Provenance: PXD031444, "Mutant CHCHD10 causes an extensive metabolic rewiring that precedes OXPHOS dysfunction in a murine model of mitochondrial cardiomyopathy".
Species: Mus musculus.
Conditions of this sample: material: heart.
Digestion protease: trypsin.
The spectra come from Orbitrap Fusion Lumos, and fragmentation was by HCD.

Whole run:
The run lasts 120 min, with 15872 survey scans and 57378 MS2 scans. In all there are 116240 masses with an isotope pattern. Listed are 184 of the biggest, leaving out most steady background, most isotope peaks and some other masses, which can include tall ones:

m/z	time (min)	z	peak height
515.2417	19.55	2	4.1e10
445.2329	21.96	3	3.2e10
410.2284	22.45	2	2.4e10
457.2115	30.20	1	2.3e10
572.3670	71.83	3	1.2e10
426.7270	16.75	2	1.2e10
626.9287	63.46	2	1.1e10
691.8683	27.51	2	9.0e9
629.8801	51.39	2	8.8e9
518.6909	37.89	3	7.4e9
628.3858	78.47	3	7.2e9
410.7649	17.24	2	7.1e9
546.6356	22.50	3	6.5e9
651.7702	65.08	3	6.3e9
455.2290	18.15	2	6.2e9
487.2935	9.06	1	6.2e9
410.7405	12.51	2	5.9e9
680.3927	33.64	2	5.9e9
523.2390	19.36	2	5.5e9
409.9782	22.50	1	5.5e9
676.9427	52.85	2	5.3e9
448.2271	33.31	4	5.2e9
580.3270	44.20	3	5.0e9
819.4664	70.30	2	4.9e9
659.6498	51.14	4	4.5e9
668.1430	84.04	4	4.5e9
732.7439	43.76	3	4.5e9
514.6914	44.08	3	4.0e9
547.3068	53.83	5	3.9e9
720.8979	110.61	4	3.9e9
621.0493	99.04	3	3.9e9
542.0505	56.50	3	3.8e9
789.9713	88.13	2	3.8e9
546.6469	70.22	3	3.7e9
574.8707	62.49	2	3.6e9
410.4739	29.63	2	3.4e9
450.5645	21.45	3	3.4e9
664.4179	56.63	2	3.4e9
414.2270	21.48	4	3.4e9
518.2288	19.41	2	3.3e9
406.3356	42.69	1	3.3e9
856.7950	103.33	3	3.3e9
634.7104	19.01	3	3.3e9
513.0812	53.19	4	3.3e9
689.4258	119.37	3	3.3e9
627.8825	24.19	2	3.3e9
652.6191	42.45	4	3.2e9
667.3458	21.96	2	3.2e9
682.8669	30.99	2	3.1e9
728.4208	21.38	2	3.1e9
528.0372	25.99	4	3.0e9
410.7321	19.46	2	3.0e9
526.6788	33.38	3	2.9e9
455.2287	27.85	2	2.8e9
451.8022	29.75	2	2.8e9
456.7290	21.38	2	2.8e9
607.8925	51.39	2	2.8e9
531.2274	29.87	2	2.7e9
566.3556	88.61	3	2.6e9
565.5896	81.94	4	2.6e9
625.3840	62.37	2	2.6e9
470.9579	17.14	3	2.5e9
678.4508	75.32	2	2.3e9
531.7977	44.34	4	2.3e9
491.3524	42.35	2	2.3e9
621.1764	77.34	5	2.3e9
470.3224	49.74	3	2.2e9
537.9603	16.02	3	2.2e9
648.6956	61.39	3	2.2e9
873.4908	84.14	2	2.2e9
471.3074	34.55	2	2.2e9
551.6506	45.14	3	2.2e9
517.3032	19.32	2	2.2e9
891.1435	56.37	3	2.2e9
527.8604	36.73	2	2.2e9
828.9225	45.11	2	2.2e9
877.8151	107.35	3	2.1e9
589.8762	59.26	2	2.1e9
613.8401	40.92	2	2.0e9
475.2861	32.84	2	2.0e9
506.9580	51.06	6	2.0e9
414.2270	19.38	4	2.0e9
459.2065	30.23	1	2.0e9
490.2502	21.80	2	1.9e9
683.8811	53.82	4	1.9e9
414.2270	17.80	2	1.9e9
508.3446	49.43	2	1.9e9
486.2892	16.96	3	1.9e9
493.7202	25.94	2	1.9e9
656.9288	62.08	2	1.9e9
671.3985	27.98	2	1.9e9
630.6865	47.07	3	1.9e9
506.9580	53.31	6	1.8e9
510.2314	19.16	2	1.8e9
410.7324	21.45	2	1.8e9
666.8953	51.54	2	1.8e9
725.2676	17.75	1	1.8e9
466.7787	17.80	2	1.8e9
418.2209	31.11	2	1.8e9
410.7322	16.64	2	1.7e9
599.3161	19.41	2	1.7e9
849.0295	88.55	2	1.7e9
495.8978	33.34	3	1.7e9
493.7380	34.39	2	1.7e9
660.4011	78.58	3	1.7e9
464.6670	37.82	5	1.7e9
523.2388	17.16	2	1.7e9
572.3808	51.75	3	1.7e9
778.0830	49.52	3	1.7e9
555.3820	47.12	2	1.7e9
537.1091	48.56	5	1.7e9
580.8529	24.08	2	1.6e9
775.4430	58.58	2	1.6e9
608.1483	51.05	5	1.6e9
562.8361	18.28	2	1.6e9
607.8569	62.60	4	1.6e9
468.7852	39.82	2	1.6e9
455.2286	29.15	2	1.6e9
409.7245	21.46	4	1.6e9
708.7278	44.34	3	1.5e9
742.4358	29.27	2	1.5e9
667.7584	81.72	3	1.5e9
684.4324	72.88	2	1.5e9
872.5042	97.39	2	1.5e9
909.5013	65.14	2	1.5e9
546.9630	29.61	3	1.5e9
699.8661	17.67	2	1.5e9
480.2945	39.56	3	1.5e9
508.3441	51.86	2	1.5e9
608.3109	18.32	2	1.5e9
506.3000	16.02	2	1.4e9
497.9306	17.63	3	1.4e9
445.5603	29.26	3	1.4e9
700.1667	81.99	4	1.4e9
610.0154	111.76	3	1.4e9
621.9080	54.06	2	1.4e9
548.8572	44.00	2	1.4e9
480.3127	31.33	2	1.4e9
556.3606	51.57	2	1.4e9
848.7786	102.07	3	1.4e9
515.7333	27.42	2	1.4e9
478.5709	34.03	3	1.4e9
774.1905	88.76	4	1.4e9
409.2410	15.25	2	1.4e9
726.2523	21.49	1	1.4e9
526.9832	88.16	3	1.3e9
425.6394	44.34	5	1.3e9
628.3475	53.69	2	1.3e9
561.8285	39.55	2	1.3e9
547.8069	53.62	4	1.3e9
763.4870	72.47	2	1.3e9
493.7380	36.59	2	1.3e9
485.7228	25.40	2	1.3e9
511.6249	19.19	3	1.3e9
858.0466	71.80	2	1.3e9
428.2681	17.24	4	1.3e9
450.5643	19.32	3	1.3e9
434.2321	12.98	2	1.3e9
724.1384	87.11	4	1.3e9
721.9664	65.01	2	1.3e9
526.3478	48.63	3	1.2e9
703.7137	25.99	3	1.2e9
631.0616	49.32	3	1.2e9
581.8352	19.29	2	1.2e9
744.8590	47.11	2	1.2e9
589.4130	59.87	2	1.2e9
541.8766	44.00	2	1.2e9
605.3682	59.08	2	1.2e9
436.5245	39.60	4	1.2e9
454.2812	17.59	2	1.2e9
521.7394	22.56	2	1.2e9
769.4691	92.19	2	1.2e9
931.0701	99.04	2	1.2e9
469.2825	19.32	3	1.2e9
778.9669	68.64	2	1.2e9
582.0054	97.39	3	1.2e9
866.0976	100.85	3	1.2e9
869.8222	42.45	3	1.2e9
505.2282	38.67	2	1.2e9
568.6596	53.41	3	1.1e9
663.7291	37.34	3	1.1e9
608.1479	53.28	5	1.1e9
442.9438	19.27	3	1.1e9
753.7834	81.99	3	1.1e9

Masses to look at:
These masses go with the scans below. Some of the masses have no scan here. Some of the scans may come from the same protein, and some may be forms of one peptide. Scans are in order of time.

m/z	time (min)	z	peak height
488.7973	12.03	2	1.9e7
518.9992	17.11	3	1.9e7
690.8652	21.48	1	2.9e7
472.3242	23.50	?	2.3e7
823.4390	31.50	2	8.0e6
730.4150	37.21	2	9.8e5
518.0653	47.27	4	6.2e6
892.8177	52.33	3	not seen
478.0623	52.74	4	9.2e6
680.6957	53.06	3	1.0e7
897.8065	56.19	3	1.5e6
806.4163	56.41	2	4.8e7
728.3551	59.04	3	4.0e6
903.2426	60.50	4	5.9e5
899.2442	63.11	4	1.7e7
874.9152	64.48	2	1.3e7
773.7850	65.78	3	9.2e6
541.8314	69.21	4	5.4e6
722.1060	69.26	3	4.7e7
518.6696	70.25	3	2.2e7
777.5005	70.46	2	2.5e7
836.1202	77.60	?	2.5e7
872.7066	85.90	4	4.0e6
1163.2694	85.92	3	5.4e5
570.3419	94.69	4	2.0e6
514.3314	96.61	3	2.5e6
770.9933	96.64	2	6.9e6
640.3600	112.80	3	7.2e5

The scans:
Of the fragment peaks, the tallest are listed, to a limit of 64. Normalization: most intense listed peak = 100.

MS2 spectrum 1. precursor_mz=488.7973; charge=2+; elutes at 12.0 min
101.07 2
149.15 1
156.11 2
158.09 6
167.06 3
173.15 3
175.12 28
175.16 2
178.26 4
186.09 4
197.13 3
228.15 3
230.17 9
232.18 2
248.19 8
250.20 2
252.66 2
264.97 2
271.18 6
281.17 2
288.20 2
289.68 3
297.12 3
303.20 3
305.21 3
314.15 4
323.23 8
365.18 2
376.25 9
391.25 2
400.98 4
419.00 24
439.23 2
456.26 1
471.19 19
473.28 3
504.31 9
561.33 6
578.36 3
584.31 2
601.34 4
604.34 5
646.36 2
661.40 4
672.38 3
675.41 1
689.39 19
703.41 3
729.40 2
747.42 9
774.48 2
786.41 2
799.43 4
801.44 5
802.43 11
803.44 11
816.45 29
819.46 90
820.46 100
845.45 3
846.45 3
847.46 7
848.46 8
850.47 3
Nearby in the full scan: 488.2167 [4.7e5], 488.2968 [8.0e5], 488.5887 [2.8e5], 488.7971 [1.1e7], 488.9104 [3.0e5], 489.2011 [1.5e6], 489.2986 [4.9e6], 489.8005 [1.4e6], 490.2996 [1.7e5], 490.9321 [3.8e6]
Sequences that fit: no peptide assigned

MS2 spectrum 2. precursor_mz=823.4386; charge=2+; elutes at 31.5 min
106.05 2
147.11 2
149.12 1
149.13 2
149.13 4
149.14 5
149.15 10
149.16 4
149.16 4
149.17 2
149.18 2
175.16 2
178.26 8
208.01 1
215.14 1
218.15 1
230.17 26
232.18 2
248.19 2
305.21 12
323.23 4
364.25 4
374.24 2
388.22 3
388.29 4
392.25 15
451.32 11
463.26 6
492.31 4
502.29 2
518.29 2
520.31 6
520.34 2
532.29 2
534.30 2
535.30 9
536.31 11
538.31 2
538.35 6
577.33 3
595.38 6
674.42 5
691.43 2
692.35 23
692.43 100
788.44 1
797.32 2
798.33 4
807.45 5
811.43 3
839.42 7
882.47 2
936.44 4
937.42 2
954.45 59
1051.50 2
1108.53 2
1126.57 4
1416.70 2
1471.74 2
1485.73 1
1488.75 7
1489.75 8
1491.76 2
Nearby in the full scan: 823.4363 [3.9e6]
Sequences that fit:
1) (+304.21)-SQGDFDPGSK(+304.21) (firm, 99%)
From: Angiotensin-converting enzyme (Ace, P09470)
Fragment ions: 305.21 cleaved tag; 364.25 a1+; 392.25 b1+; 451.32 y1+; 492.31 a2+; 502.29 b2-H2O+; 520.31 b2+; 520.34 y2-H2O+; 538.35 y2+; 577.33 b3+; 595.38 y3+; 674.42 y4-H2O+; 692.35 b4+; 692.43 y4+; 807.45 y5+; 811.43 a5+; 839.42 b5+; 936.44 b6-H2O+; 937.42 b6-NH3+; 954.45 b6+; 1051.50 b7+; 1108.53 b8+; 1126.57 y8+

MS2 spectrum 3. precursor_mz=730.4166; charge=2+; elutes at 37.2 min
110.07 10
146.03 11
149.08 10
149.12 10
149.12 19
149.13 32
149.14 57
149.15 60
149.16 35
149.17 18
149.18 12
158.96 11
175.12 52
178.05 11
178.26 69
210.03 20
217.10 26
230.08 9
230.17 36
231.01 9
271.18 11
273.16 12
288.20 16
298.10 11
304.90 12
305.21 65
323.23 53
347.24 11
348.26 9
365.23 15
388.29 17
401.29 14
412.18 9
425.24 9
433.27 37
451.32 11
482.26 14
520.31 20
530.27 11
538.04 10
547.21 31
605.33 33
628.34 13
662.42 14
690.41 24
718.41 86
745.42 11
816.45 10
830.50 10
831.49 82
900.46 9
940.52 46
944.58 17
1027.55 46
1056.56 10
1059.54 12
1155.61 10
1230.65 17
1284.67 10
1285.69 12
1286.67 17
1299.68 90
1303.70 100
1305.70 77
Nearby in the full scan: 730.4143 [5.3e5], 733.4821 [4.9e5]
Sequences that fit:
1) (+304.21)-QSPGAANELLR (firm, 99%)
From: Neuroblastoma amplified sequence (Nbas, E9Q411)
Fragment ions: 175.12 y1+; 271.18 y2-NH3+; 288.20 y2+; 305.21 cleaved tag; 401.29 y3+; 433.27 b1+; 520.31 b2+; 745.42 b5+; 816.45 b6+; 940.52 y9+; 1027.55 y10+; 1059.54 b8+; 1155.61 b9-NH3+

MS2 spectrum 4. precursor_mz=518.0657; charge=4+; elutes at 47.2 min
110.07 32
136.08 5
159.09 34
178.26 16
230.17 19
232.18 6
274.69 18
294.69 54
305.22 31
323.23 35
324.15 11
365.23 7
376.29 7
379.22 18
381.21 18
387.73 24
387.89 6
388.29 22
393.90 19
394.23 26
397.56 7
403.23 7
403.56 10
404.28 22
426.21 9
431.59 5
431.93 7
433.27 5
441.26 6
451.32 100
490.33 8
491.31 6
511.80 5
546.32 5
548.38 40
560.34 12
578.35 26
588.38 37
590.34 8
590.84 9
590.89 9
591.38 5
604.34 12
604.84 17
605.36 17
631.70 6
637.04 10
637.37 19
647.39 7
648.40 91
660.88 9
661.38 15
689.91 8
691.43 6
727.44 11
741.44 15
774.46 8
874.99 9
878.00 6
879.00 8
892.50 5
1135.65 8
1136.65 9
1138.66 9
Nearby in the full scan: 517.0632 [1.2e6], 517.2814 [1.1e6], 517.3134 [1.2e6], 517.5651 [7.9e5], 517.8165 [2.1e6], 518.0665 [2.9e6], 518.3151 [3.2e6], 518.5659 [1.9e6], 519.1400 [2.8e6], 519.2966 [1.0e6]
Sequences that fit:
1) (+304.21)-VSSLGK(+304.21)DWHK(+304.21) (firm, 99%)
From: Cysteine-rich protein 2 (Crip2, Q9DCT8)
Fragment ions: 110.07 immonium H; 159.09 immonium W; 294.69 y2++; 305.22 cleaved tag; 324.15 WH internal; 376.29 a1+; 379.22 y3-NH3++; 387.73 y3++; 404.28 b1+; 451.32 y1+; 490.33 GK(+304.21) internal; 491.31 b2+; 560.34 b3-H2O+; 578.35 b3+; 588.38 y2+; 605.36 GK(+304.21)D internal; 648.40 b7++; 689.91 y6++; 691.43 b4+; 741.44 b8++; 774.46 y3+

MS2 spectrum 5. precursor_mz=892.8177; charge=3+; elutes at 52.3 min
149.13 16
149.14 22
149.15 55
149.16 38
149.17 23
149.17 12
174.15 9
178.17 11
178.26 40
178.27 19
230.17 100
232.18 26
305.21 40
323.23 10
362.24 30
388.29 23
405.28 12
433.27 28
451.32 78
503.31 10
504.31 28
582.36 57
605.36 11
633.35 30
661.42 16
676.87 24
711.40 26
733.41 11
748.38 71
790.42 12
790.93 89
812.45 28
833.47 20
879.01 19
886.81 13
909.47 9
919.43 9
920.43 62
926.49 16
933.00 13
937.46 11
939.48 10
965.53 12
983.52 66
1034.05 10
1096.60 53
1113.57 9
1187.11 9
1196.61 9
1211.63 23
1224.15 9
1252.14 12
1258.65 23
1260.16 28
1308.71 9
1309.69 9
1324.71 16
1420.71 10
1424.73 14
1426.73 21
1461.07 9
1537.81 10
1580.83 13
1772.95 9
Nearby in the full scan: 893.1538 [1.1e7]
Sequences that fit:
1) (+304.21)-GAAEDGDK(+304.21)LDIGNTEMK(+304.21) (firm, 99%)
From: B-cell receptor-associated protein 31 (Bcap31, Q61335)
Fragment ions: 305.21 cleaved tag; 362.24 b1+; 405.28 a2+; 433.27 b2+; 451.32 y1+; 504.31 b3+; 582.36 y2+; 605.36 a4+; 633.35 b4+; 661.42 DK(+304.21)L internal; 676.87 b8++; 711.40 y3+; 733.41 b9++; 748.38 b5+; 790.93 b10++; 812.45 y4+; 879.01 y10++; 886.81 parent-H2O+++; 909.47 y5-NH3+; 920.43 b7+; 926.49 y5+; 933.00 b13++; 983.52 y6+; 1096.60 y7+; 1113.57 b16++; 1211.63 y8+; 1324.71 y9+; 1580.83 b10+

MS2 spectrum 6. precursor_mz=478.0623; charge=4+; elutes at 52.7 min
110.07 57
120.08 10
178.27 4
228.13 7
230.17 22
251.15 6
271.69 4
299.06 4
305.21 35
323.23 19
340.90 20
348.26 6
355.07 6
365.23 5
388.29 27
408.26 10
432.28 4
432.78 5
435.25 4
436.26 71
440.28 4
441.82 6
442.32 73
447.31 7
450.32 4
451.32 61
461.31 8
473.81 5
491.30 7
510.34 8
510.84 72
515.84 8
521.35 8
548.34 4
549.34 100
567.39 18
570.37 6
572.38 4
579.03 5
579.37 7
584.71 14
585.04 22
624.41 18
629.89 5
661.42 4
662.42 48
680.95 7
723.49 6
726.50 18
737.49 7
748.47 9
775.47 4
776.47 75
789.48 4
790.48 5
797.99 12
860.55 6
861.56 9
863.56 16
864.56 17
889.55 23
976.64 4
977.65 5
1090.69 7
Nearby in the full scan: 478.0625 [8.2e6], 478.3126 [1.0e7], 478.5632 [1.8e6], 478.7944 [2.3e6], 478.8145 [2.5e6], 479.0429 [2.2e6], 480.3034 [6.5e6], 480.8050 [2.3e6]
Sequences that fit:
1) (+304.21)-MLLNLHK(+304.21)K(+304.21) (firm, 99%)
From: 26S proteasome non-ATPase regulatory subunit 14 (Psmd14, O35593)
Fragment ions: 110.07 immonium H; 228.13 LN internal; 251.15 LH internal; 305.21 cleaved tag; 340.90 y3+++; 408.26 a1+; 436.26 b1+; 442.32 y2++; 451.32 y1+; 473.81 parent-NH3++++; 510.84 y3++; 521.35 a2+; 549.34 b2+; 567.39 y4++; 570.37 HK(+304.21) internal; 624.41 y5++; 662.42 b3+; 680.95 y6++; 737.49 y7++; 748.47 a4+; 776.47 b4+; 861.56 a5+; 889.55 b5+

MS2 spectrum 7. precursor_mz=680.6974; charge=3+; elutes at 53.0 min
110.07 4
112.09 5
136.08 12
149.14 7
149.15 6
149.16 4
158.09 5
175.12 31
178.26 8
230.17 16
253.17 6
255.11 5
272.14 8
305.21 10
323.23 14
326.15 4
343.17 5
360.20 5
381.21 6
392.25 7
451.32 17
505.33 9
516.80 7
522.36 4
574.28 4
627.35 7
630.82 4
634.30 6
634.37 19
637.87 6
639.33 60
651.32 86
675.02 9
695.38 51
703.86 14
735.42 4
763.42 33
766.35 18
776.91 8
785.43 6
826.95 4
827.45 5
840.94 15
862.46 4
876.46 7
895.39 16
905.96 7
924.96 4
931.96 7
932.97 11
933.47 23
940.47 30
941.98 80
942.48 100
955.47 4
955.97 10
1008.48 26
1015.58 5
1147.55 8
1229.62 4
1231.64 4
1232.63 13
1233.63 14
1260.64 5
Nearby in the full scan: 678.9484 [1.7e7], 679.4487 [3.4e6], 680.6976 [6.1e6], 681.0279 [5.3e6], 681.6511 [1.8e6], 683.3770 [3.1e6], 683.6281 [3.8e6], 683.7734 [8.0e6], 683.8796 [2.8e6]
Sequences that fit:
1) (+304.21)-SLEELRLEDYQANR (firm, 99%)
From: Nuclear pore complex protein Nup98-Nup96 (Nup98, Q6PFD9)
Fragment ions: 112.09 immonium R-NH3; 136.08 immonium Y; 158.09 y1-NH3+; 175.12 y1+; 272.14 y2-NH3+; 305.21 cleaved tag; 343.17 y3-NH3+; 360.20 y3+; 392.25 b1+; 505.33 b2+; 516.80 b6++; 574.28 y9-NH3++; 630.82 y10-NH3++; 634.30 y5-NH3+; 634.37 b3+; 637.87 b8++; 639.33 y10++; 651.32 y5+; 675.02 parent-NH3+++; 695.38 b9++; 703.86 y11++; 735.42 a4+; 763.42 b4+; 766.35 y6+; 776.91 b10++; 840.94 b11++; 876.46 b12++; 895.39 y7+; 924.96 b13-NH3++; 1008.48 y8+; 1015.58 b6-NH3+; 1147.55 y9-NH3+; 1260.64 y10-NH3+

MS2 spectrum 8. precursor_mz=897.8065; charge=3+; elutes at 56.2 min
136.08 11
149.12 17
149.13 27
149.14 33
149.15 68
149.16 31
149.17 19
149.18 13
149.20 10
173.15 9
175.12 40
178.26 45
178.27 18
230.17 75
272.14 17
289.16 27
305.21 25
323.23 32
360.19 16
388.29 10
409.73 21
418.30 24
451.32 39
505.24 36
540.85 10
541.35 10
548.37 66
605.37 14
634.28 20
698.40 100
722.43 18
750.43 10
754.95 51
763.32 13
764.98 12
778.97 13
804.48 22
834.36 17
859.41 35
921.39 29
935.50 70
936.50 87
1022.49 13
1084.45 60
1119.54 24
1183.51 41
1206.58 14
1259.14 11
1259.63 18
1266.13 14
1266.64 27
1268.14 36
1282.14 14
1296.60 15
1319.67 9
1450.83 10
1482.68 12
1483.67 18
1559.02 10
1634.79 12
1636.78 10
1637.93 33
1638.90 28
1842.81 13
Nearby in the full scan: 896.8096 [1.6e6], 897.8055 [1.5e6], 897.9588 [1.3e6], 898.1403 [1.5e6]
Sequences that fit:
1) (+304.21)-LK(+304.21)TEEGEIVYSAEESENR (firm, 99%)
From: Heterogeneous nuclear ribonucleoprotein L-like (Hnrnpll, Q921F4)
Fragment ions: 136.08 immonium Y; 175.12 y1+; 272.14 y2-NH3+; 289.16 y2+; 305.21 cleaved tag; 418.30 b1+; 505.24 y4+; 540.85 b4++; 541.35 b4++ isotope; 605.37 b5++; 634.28 y5+; 698.40 b7++; 754.95 b8++; 763.32 y6+; 804.48 b9++; 834.36 y7+; 921.39 y8+; 1084.45 y9+; 1183.51 y10+; 1259.14 b17++; 1259.63 b17++ isotope; 1296.60 y11+; 1482.68 y13+

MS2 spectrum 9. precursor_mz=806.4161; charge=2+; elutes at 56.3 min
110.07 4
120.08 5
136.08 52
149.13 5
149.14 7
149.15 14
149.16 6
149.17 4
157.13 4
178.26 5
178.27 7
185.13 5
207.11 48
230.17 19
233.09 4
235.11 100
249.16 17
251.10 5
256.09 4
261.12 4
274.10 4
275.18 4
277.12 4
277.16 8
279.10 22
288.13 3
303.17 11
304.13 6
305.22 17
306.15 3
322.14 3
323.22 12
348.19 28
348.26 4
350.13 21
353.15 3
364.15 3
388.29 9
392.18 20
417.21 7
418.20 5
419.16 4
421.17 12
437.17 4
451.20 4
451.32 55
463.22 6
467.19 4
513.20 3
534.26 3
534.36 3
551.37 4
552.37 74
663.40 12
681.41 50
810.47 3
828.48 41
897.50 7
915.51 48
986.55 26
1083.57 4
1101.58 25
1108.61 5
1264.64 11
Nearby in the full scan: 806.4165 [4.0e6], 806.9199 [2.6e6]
Sequences that fit:
1) YALYDASFETK(+304.21) (firm, 99%)
From: Destrin (Dstn, Q9R0P5)
Fragment ions: 120.08 immonium F; 136.08 immonium Y; 157.13 AL-CO internal; 185.13 AL internal; 207.11 a2+; 235.11 b2+; 249.16 LY-CO internal; 251.10 YD-CO internal; 256.09 DAS-H2O internal; 274.10 DAS internal; 277.12 FE internal; 277.16 LY internal; 279.10 YD internal; 288.13 ASF-H2O internal; 305.22 cleaved tag; 306.15 ASF internal; 348.19 b3+; 350.13 YDA internal; 364.15 SFE internal; 392.18 LYD internal; 421.17 DASF internal; 437.17 YDAS internal; 451.32 y1+; 463.22 ALYD internal; 534.36 y2-H2O+; 552.37 y2+; 663.40 y3-H2O+; 681.41 y3+; 810.47 y4-H2O+; 828.48 y4+; 897.50 y5-H2O+; 915.51 y5+; 986.55 y6+; 1083.57 y7-H2O+; 1101.58 y7+; 1264.64 y8+

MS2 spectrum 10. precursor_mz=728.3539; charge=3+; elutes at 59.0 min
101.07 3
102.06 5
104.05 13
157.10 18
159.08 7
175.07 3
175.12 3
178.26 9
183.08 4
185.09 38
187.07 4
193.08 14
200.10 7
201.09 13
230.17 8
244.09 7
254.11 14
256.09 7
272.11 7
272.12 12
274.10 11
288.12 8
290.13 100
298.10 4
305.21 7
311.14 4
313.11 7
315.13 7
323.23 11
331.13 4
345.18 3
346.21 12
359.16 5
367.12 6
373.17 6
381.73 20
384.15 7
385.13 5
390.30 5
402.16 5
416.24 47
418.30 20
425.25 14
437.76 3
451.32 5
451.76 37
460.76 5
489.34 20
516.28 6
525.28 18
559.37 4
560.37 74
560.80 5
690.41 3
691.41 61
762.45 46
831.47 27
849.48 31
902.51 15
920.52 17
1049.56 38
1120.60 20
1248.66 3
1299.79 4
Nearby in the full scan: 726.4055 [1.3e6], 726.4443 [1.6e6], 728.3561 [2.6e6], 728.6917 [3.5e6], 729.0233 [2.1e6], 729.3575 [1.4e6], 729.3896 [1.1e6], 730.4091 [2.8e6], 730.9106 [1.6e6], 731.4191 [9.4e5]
Sequences that fit:
1) (+304.21)-IAAMASAEAQDSAVSGEPSS (firm, 99%)
From: Large ribosomal subunit protein mL64 (Gadd45gip1, Q9CR59)
Fragment ions: 101.07 immonium Q; 102.06 immonium E; 104.05 immonium M; 157.10 PS-CO internal; 159.08 AS internal; 175.07 y2-H2O+; 183.08 AE-H2O internal; 185.09 PS internal; 187.07 GE internal; 193.08 y2+; 200.10 AQ internal; 201.09 AE internal; 244.09 QD internal; 256.09 DSA-H2O internal; 272.12 y3-H2O+; 274.10 DSA internal; 288.12 SAE internal; 290.13 y3+; 305.21 cleaved tag; 313.11 QDS-H2O internal; 315.13 AQD internal; 331.13 QDS internal; 345.18 SAVS internal; 359.16 ASAE internal; 373.17 DSAV internal; 390.30 a1+; 402.16 AQDS internal; 418.30 b1+; 489.34 b2+; 560.37 b3+; 691.41 b4+; 762.45 b5+; 831.47 b6-H2O+; 849.48 b6+; 902.51 b7-H2O+; 920.52 b7+; 1049.56 b8+; 1120.60 b9+; 1248.66 b10+

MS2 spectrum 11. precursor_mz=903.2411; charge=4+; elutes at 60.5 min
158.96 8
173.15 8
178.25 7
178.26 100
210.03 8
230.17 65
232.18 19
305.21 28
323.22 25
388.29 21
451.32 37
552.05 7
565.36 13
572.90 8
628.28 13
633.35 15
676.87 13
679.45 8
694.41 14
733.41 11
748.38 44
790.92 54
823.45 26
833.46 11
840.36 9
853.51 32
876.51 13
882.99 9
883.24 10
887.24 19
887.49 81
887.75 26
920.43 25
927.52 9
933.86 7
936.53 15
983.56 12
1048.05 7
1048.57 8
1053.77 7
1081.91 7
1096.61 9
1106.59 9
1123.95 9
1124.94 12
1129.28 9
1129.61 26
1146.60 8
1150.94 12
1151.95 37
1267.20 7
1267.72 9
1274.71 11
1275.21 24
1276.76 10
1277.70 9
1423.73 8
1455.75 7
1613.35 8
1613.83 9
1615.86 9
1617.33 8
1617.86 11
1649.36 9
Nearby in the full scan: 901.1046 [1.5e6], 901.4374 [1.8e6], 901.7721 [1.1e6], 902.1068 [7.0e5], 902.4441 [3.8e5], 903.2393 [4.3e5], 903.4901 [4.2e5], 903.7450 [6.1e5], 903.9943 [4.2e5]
Relative to scan 5, this peptide measures about 933.50 Da heavier. The peaks in common include scan 5's b4+, b5+, b7+, b8++, b9++, b10++ and y1+.
Sequences that fit:
1) (+304.21)-GAAEDGDK(+304.21)LDIGNTEM(+15.99)K(+304.21)LEENK(+304.21) (firm, 99%)
From: B-cell receptor-associated protein 31 (Bcap31, Q61335)
Fragment ions: 305.21 cleaved tag; 451.32 y1+; 565.36 y2+; 633.35 b4+; 676.87 b8++; 694.41 y3+; 733.41 b9++; 748.38 b5+; 790.92 b10++; 823.45 y4+; 887.24 parent-CH4SO++++; 920.43 b7+; 936.53 y5+; 1048.05 b15++; 1129.61 y14++; 1615.86 y21-H2O++

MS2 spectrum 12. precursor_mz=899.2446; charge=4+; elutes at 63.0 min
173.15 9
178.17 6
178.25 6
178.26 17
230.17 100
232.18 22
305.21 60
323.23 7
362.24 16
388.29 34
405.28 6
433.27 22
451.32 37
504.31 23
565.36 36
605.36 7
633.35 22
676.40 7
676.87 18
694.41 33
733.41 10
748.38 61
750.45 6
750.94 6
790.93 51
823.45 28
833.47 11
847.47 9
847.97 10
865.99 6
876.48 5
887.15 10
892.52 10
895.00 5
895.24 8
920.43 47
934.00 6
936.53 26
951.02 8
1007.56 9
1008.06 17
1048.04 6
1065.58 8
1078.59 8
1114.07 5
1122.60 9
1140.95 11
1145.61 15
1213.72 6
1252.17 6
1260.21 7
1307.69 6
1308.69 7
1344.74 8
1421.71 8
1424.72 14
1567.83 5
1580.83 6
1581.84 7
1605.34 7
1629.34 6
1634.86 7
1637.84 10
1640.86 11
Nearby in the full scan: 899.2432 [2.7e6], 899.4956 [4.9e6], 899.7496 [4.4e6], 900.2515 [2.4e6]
Compared with scan 11, this peptide measures about 15.99 Da lighter. Recurring here: scan 11's b9++, b10++, b15++, y1+, y2+, y3+, y4+ and y5+.
Sequences that fit:
1) (+304.21)-GAAEDGDK(+304.21)LDIGNTEMK(+304.21)LEENK(+304.21) (firm, 99%)
From: B-cell receptor-associated protein 31 (Bcap31, Q61335)
Fragment ions: 305.21 cleaved tag; 362.24 b1+; 405.28 a2+; 433.27 b2+; 451.32 y1+; 504.31 b3+; 565.36 y2+; 605.36 a4+; 633.35 b4+; 676.40 y3-H2O+; 676.87 b8++; 694.41 y3+; 733.41 b9++; 748.38 b5+; 750.45 y7++; 750.94 y7++ isotope; 790.93 b10++; 823.45 y4+; 847.47 b11++; 847.97 b11++ isotope; 920.43 b7+; 936.53 y5+; 951.02 y11++; 1007.56 y12++; 1008.06 y12++ isotope; 1048.04 b15++; 1580.83 b10+; 1581.84 b10+ isotope

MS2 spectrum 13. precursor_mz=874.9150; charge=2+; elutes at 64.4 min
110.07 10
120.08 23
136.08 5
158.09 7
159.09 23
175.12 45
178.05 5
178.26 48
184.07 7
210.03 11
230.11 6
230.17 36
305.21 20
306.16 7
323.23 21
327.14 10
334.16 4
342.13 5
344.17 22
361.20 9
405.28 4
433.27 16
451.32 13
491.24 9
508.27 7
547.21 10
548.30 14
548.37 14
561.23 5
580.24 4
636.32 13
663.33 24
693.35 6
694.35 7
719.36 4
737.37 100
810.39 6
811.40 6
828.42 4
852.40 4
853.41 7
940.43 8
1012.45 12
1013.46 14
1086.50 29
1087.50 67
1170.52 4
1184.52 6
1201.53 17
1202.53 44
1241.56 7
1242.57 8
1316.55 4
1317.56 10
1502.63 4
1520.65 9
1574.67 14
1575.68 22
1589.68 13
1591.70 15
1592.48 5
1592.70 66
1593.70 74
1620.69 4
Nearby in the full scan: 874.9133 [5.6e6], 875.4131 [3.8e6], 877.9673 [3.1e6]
Sequences that fit:
1) (+304.21)-QDDFSDTGAFWR (firm, 99%)
From: Angiotensin-converting enzyme (Ace, P09470)
Fragment ions: 120.08 immonium F; 158.09 y1-NH3+; 159.09 immonium W; 175.12 y1+; 230.11 TGA internal; 305.21 cleaved tag; 344.17 y2-NH3+; 361.20 y2+; 405.28 a1+; 433.27 b1+; 491.24 y3-NH3+; 508.27 y3+; 548.30 b2+; 636.32 y5+; 663.33 b3+; 719.36 y6-H2O+; 737.37 y6+; 810.39 b4+; 852.40 y7+; 1012.45 b6+; 1013.46 b6+ isotope; 1086.50 y9+; 1170.52 b8+; 1201.53 y10+; 1241.56 b9+; 1242.57 b9+ isotope; 1316.55 y11+

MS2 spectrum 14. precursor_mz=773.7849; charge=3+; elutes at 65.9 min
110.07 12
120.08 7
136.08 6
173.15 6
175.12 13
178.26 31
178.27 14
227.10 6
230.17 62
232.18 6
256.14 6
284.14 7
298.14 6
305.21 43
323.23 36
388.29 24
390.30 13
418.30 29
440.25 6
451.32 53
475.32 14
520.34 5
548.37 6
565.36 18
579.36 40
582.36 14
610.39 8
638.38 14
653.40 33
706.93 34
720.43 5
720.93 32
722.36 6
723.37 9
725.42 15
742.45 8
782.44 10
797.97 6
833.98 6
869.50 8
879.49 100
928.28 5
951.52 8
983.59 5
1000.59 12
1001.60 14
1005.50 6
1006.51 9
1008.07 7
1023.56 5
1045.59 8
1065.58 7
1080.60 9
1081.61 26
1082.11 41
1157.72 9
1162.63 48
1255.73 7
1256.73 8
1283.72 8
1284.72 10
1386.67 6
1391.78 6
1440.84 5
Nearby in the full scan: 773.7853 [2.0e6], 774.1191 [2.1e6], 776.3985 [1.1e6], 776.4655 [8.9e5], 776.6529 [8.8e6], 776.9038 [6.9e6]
Sequences that fit:
1) (+304.21)-LGYSK(+304.21)PWPEAMK(+304.21) (firm, 99%)
From: Angiotensin-converting enzyme (Ace, P09470)
Fragment ions: 136.08 immonium Y; 227.10 PE internal; 256.14 PW-CO internal; 284.14 PW internal; 298.14 PEA internal; 305.21 cleaved tag; 390.30 a1+; 418.30 b1+; 440.25 y5++; 451.32 y1+; 475.32 b2+; 520.34 SK(+304.21) internal; 579.36 b5++; 582.36 y2+; 610.39 a3+; 638.38 b3+; 653.40 y3+; 720.93 b7++; 725.42 b4+; 782.44 y4+; 797.97 y8++; 833.98 b9++; 869.50 b10++; 879.49 y5+; 951.52 y11++; 1065.58 y6+; 1157.72 b5+; 1162.63 y7+; 1440.84 b7+

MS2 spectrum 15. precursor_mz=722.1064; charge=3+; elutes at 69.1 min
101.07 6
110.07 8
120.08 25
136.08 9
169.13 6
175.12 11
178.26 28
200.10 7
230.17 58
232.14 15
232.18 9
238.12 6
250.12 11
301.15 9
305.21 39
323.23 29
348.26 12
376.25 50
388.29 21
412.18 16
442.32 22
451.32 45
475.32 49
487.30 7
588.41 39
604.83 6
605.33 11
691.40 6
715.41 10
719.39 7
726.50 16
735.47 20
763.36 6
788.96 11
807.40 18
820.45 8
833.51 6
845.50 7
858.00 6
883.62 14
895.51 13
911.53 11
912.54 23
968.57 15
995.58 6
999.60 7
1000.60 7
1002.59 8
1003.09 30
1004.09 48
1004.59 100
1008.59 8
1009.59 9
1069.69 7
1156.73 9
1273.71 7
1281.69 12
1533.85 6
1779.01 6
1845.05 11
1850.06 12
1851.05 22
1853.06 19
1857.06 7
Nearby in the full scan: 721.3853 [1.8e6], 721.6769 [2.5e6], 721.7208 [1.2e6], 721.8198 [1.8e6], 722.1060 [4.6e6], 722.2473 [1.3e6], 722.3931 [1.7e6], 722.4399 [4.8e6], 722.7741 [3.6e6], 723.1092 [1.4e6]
Sequences that fit:
1) (+304.21)-AVIFC(+57.02)LSADK(+304.21)K(+304.21) (firm, 99%)
From: Destrin (Dstn, Q9R0P5)
Fragment ions: 120.08 immonium F; 305.21 cleaved tag; 348.26 a1+; 376.25 b1+; 442.32 y2++; 451.32 y1+; 475.32 b2+; 588.41 b3+; 735.47 b4+; 788.96 y8++; 845.50 y9++; 883.62 y2+; 1008.59 b6+; 1009.59 b6+ isotope; 1069.69 y4+; 1156.73 y5+; 1281.69 b9+

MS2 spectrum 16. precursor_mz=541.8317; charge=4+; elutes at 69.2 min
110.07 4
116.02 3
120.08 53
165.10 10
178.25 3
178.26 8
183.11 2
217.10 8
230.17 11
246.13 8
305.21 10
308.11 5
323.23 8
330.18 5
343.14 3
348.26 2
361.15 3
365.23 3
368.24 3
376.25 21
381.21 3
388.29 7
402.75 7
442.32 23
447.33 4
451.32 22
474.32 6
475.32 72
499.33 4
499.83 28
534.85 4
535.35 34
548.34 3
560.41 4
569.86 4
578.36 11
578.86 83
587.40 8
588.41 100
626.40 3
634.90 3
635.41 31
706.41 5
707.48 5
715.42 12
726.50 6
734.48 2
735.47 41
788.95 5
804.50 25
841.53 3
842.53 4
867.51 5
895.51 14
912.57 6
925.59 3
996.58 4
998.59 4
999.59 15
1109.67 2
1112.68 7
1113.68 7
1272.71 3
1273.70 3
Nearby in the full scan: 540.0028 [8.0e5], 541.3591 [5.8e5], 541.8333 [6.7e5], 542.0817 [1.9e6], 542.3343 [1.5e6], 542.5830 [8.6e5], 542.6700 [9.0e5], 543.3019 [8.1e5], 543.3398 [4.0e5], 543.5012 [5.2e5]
Same neutral mass as scan 15, in a different charge state and at about the same time. Shared peaks include scan 15's b1+, b2+, b3+, b4+, y1+, y2++ and y8++.
Sequences that fit:
1) (+304.21)-AVIFC(+57.02)LSADK(+304.21)K(+304.21) (firm, 99%)
From: Destrin (Dstn, Q9R0P5)
Fragment ions: 120.08 immonium F; 305.21 cleaved tag; 308.11 FC(+57.02) internal; 343.14 C(+57.02)LS-H2O internal; 348.26 a1+; 361.15 C(+57.02)LS internal; 376.25 b1+; 442.32 y2++; 447.33 a2+; 451.32 y1+; 475.32 b2+; 499.83 y3++; 535.35 y4++; 548.34 DK(+304.21) internal; 560.41 a3+; 569.86 y5-H2O++; 578.86 y5++; 588.41 b3+; 626.40 y6-H2O++; 635.41 y6++; 706.41 y7-H2O++; 707.48 a4+; 715.42 y7++; 735.47 b4+; 788.95 y8++; 867.51 a5+; 895.51 b5+

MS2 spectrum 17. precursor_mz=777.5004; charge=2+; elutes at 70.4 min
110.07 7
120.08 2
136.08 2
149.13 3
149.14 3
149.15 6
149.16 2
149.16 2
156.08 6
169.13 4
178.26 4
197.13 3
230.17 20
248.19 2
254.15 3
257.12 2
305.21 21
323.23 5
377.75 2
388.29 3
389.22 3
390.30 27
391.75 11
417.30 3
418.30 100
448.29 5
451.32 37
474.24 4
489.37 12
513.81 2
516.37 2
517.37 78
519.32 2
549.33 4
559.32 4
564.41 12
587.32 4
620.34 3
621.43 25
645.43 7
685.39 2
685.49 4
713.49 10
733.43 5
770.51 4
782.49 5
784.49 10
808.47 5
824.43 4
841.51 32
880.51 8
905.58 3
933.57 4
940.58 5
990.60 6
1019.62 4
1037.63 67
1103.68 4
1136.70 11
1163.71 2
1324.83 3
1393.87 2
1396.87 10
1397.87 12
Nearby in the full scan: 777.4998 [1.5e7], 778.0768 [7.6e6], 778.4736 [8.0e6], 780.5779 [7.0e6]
Sequences that fit:
1) (+304.21)-LVPVGYGIK(+304.21) (firm, 99%)
From: Elongation factor 1-beta (Eef1b, O70251)
Fragment ions: 136.08 immonium Y; 169.13 VP-CO internal; 197.13 VP internal; 254.15 PVG internal; 305.21 cleaved tag; 390.30 a1+; 418.30 b1+; 451.32 y1+; 474.24 PVGYG internal; 489.37 a2+; 517.37 b2+; 519.32 y7++; 564.41 y2+; 587.32 PVGYGI internal; 621.43 y3+; 685.49 a4+; 713.49 b4+; 770.51 b5+; 784.49 y4+; 841.51 y5+; 905.58 a6+; 933.57 b6+; 940.58 y6+; 990.60 b7+; 1037.63 y7+; 1103.68 b8+; 1136.70 y8+

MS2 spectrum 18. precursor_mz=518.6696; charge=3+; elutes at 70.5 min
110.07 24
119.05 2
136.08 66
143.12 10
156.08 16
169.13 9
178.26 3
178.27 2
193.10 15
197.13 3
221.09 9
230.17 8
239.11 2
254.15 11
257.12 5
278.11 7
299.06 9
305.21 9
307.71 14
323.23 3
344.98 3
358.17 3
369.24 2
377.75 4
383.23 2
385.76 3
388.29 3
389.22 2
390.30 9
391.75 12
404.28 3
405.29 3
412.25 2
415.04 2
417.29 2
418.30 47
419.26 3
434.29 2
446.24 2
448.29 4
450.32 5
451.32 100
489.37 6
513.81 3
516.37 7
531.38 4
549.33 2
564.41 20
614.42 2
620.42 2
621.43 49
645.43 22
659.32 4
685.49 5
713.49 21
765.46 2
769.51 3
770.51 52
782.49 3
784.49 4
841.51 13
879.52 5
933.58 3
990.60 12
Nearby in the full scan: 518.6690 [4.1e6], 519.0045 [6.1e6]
Same neutral mass as scan 17, at another charge and at about the same time. Recurring here: scan 17's b5+, b6+, b7+, y1+, y2+, y3+, y4+ and y5+.
Sequences that fit:
1) (+304.21)-LVPVGYGIK(+304.21) (firm, 99%)
From: Elongation factor 1-beta (Eef1b, O70251)
Fragment ions: 136.08 immonium Y; 169.13 VP-CO internal; 193.10 GY-CO internal; 197.13 VP internal; 221.09 GY internal; 254.15 PVG internal; 278.11 GYG internal; 305.21 cleaved tag; 390.30 a1+; 418.30 b1+; 434.29 y1-NH3+; 451.32 y1+; 489.37 a2+; 564.41 y2+; 614.42 b3+; 621.43 y3+; 685.49 a4+; 713.49 b4+; 770.51 b5+; 784.49 y4+; 841.51 y5+; 933.58 b6+; 990.60 b7+

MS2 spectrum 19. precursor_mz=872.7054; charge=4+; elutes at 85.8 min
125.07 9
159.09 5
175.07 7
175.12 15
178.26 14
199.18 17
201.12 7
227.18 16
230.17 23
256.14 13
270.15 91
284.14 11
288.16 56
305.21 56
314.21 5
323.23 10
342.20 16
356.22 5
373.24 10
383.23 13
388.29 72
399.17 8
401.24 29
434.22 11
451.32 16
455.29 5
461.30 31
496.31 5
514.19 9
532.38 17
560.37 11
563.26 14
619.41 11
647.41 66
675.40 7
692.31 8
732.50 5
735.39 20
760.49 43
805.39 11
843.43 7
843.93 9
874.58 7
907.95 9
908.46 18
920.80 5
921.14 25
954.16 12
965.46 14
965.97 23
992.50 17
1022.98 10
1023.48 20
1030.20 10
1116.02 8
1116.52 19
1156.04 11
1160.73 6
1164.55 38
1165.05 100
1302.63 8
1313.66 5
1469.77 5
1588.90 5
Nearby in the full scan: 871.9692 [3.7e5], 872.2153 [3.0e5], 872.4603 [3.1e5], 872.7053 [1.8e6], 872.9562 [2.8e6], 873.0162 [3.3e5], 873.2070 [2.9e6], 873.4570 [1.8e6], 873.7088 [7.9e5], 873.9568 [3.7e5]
Sequences that fit:
1) SSILLDVK(+304.21)PWDDETDMTK(+304.21)LEEC(+57.02)VR (firm, 99%)
From: Elongation factor 1-beta (Eef1b, O70251)
Fragment ions: 159.09 immonium W; 175.07 b2+; 175.12 y1+; 270.15 b3-H2O+; 288.16 b3+; 305.21 cleaved tag; 314.21 SIL internal; 342.20 LLD internal; 373.24 a4+; 383.23 b4-H2O+; 399.17 PWD internal; 401.24 b4+; 434.22 y3+; 455.29 ILLD internal; 496.31 b5-H2O+; 514.19 PWDD internal; 563.26 y4+; 647.41 DVK(+304.21) internal; 692.31 y5+; 735.39 y9++; 760.49 LDVK(+304.21) internal; 805.39 y6+; 843.43 y11++; 843.93 y11++ isotope; 907.95 y12++; 908.46 y12++ isotope; 920.80 y17+++; 965.46 y13++; 965.97 y13++ isotope; 1022.98 y14++; 1023.48 y14++ isotope; 1116.02 y15++; 1116.52 y15++ isotope; 1156.04 y16-NH3++; 1160.73 b8+; 1164.55 y16++; 1165.05 y16++ isotope; 1469.77 y9+

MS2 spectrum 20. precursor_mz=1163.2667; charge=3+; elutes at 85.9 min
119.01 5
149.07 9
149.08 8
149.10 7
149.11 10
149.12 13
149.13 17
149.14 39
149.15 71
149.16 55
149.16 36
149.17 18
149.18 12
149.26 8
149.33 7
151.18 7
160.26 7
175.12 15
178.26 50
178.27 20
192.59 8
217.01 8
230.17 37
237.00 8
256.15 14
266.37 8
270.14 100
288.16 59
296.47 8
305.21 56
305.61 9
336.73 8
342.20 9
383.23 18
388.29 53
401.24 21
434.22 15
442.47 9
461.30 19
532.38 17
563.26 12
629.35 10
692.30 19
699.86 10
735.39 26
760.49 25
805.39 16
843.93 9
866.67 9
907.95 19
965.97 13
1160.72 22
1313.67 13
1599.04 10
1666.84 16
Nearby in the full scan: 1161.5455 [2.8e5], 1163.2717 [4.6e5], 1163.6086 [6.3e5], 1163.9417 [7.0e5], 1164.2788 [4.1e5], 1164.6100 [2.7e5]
The same neutral mass as scan 19, in a different charge state and at about the same time. Recurring here: scan 19's b8+, y1+, y3+, y4+, y5+, y6+, y9++ and y12++.
Sequences that fit:
1) SSILLDVK(+304.21)PWDDETDMTK(+304.21)LEEC(+57.02)VR (good, 90%)
From: Elongation factor 1-beta (Eef1b, O70251)
Fragment ions: 175.12 y1+; 270.14 b3-H2O+; 288.16 b3+; 305.21 cleaved tag; 342.20 LLD internal; 383.23 b4-H2O+; 401.24 b4+; 434.22 y3+; 563.26 y4+; 629.35 b6+; 692.30 y5+; 735.39 y9++; 760.49 LDVK(+304.21) internal; 805.39 y6+; 907.95 y12++; 1160.72 b8+

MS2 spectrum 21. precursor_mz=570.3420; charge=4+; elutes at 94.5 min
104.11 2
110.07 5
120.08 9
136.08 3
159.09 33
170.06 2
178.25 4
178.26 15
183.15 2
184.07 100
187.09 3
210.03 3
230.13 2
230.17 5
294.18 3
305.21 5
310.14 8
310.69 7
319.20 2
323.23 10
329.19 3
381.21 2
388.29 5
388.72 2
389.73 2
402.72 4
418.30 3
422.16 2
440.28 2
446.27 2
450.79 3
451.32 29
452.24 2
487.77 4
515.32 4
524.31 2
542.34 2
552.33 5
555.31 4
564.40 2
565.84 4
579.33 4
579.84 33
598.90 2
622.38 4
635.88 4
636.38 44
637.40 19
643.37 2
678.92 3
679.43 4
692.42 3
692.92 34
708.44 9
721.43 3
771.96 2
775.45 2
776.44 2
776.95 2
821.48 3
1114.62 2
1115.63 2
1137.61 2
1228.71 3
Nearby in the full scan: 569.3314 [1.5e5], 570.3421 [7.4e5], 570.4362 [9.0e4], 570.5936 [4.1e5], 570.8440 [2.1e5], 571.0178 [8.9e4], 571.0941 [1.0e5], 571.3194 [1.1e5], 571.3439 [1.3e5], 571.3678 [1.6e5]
Sequences that fit:
1) (+304.21)-K(+304.21)YEELLWAWK(+304.21) (firm, 99%)
From: Angiotensin-converting enzyme (Ace, P09470)
Fragment ions: 136.08 immonium Y; 159.09 immonium W; 305.21 cleaved tag; 310.69 y2-NH3++; 319.20 y2++; 422.16 YEE internal; 450.79 b2++; 451.32 y1+; 515.32 b3++; 552.33 y6-NH3++; 565.84 parent-H2O++++; 579.84 b4++; 636.38 b5++; 637.40 y2+; 692.92 b6++; 708.44 y3+; 776.95 b7-H2O++; 821.48 b8++

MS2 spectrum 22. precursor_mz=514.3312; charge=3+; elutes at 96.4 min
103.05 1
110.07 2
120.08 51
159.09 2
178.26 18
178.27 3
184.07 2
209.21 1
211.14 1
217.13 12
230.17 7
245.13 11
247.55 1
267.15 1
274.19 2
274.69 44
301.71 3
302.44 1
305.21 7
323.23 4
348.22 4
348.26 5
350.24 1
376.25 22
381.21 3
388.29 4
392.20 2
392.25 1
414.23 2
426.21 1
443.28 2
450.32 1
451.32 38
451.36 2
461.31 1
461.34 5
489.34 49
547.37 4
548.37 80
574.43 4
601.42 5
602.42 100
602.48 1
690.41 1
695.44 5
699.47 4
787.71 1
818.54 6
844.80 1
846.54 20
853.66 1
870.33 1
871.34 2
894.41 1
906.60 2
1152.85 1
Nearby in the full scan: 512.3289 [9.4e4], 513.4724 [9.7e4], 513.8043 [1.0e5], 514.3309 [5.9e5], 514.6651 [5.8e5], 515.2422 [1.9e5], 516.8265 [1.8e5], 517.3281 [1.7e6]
Sequences that fit:
1) (+304.21)-AILPFFPK(+304.21) (firm, 99%)
From: Angiotensin-converting enzyme (Ace, P09470)
Fragment ions: 120.08 immonium F; 211.14 LP internal; 217.13 PF-CO internal; 245.13 PF internal; 274.69 y2++; 305.21 cleaved tag; 348.22 y3++; 348.26 a1+; 376.25 b1+; 392.20 PFF internal; 451.32 y1+; 461.34 a2+; 489.34 b2+; 548.37 y2+; 574.43 a3+; 602.42 b3+; 695.44 y3+; 699.47 b4+; 818.54 a5+; 846.54 b5+

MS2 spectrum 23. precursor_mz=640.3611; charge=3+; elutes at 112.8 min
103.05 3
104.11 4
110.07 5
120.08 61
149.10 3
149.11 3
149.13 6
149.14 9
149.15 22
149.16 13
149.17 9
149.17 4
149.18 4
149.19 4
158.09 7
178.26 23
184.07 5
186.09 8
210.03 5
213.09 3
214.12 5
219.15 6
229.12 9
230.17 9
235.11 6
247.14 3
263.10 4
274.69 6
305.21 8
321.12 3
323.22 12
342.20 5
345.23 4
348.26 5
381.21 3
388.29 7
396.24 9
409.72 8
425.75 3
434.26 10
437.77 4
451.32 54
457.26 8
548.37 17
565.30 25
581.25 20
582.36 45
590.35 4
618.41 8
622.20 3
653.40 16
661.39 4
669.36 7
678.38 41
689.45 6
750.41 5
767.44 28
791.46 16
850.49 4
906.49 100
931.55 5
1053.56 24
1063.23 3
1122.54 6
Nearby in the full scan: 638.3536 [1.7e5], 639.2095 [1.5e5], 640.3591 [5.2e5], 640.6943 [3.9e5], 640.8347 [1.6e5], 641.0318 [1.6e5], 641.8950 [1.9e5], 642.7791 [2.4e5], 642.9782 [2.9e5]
Sequences that fit:
1) (+304.21)-EMLLDFVNAMK(+304.21) (firm, 99%)
From: Leiomodin-3 (Lmod3, E9QA62)
Fragment ions: 120.08 immonium F; 158.09 NA-CO internal; 186.09 NA internal; 214.12 VN internal; 219.15 FV-CO internal; 229.12 LD internal; 235.11 DF-CO internal; 247.14 FV internal; 263.10 DF internal; 305.21 cleaved tag; 342.20 LLD internal; 434.26 b1+; 451.32 y1+; 565.30 b2+; 582.36 y2+; 653.40 y3+; 678.38 b3+; 750.41 y4-NH3+; 767.44 y4+; 791.46 b4+; 906.49 b5+; 1053.56 b6+

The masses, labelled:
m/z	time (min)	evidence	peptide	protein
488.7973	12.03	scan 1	no label	-
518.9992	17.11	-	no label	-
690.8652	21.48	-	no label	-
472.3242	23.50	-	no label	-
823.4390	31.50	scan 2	(+304.21)-SQGDFDPGSK(+304.21)	Ace
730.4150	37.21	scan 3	(+304.21)-QSPGAANELLR	Nbas
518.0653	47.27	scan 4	(+304.21)-VSSLGK(+304.21)DWHK(+304.21)	Crip2
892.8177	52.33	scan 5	(+304.21)-GAAEDGDK(+304.21)LDIGNTEMK(+304.21)	Bcap31
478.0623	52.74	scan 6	(+304.21)-MLLNLHK(+304.21)K(+304.21)	Psmd14
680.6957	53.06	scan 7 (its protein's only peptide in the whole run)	(+304.21)-SLEELRLEDYQANR	Nup98 (rests on one peptide)
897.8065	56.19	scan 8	(+304.21)-LK(+304.21)TEEGEIVYSAEESENR	Hnrnpll
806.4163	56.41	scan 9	YALYDASFETK(+304.21)	Dstn
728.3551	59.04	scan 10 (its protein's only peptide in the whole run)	(+304.21)-IAAMASAEAQDSAVSGEPSS	Gadd45gip1 (rests on one peptide)
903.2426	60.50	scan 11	(+304.21)-GAAEDGDK(+304.21)LDIGNTEM(+15.99)K(+304.21)LEENK(+304.21)	Bcap31
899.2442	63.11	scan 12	(+304.21)-GAAEDGDK(+304.21)LDIGNTEMK(+304.21)LEENK(+304.21)	Bcap31
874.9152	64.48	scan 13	(+304.21)-QDDFSDTGAFWR	Ace
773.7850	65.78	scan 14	(+304.21)-LGYSK(+304.21)PWPEAMK(+304.21)	Ace
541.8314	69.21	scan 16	(+304.21)-AVIFC(+57.02)LSADK(+304.21)K(+304.21)	Dstn
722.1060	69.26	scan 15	(+304.21)-AVIFC(+57.02)LSADK(+304.21)K(+304.21)	Dstn
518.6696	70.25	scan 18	(+304.21)-LVPVGYGIK(+304.21)	Eef1b
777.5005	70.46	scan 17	(+304.21)-LVPVGYGIK(+304.21)	Eef1b
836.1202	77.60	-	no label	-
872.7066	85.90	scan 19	SSILLDVK(+304.21)PWDDETDMTK(+304.21)LEEC(+57.02)VR	Eef1b
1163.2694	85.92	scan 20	SSILLDVK(+304.21)PWDDETDMTK(+304.21)LEEC(+57.02)VR	Eef1b
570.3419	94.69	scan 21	(+304.21)-K(+304.21)YEELLWAWK(+304.21)	Ace
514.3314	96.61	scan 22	(+304.21)-AILPFFPK(+304.21)	Ace
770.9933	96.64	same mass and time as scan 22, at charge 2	(+304.21)-AILPFFPK(+304.21)	Ace
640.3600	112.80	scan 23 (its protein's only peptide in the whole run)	(+304.21)-EMLLDFVNAMK(+304.21)	Lmod3 (rests on one peptide)

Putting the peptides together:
- Scans 2, 13, 14, 21 and 22: 5 peptides of Angiotensin-converting enzyme (Ace, P09470). These scans cover residues 222-233, 784-793, 802-809, 1112-1121 and 1178-1189 of its 1312 residues.
- Scans 5, 11 and 12: 2 peptides of B-cell receptor-associated protein 31 (Bcap31, Q61335). These scans cover residues 160-181 of its 245 residues.
- Scans 9, 15 and 16: 2 peptides of Destrin (Dstn, Q9R0P5). These scans cover residues 35-45 and 82-92 of its 165 residues.
- Scans 17, 18, 19 and 20: 2 peptides of Elongation factor 1-beta (Eef1b, O70251). These scans cover residues 140-163 and 177-185 of its 225 residues.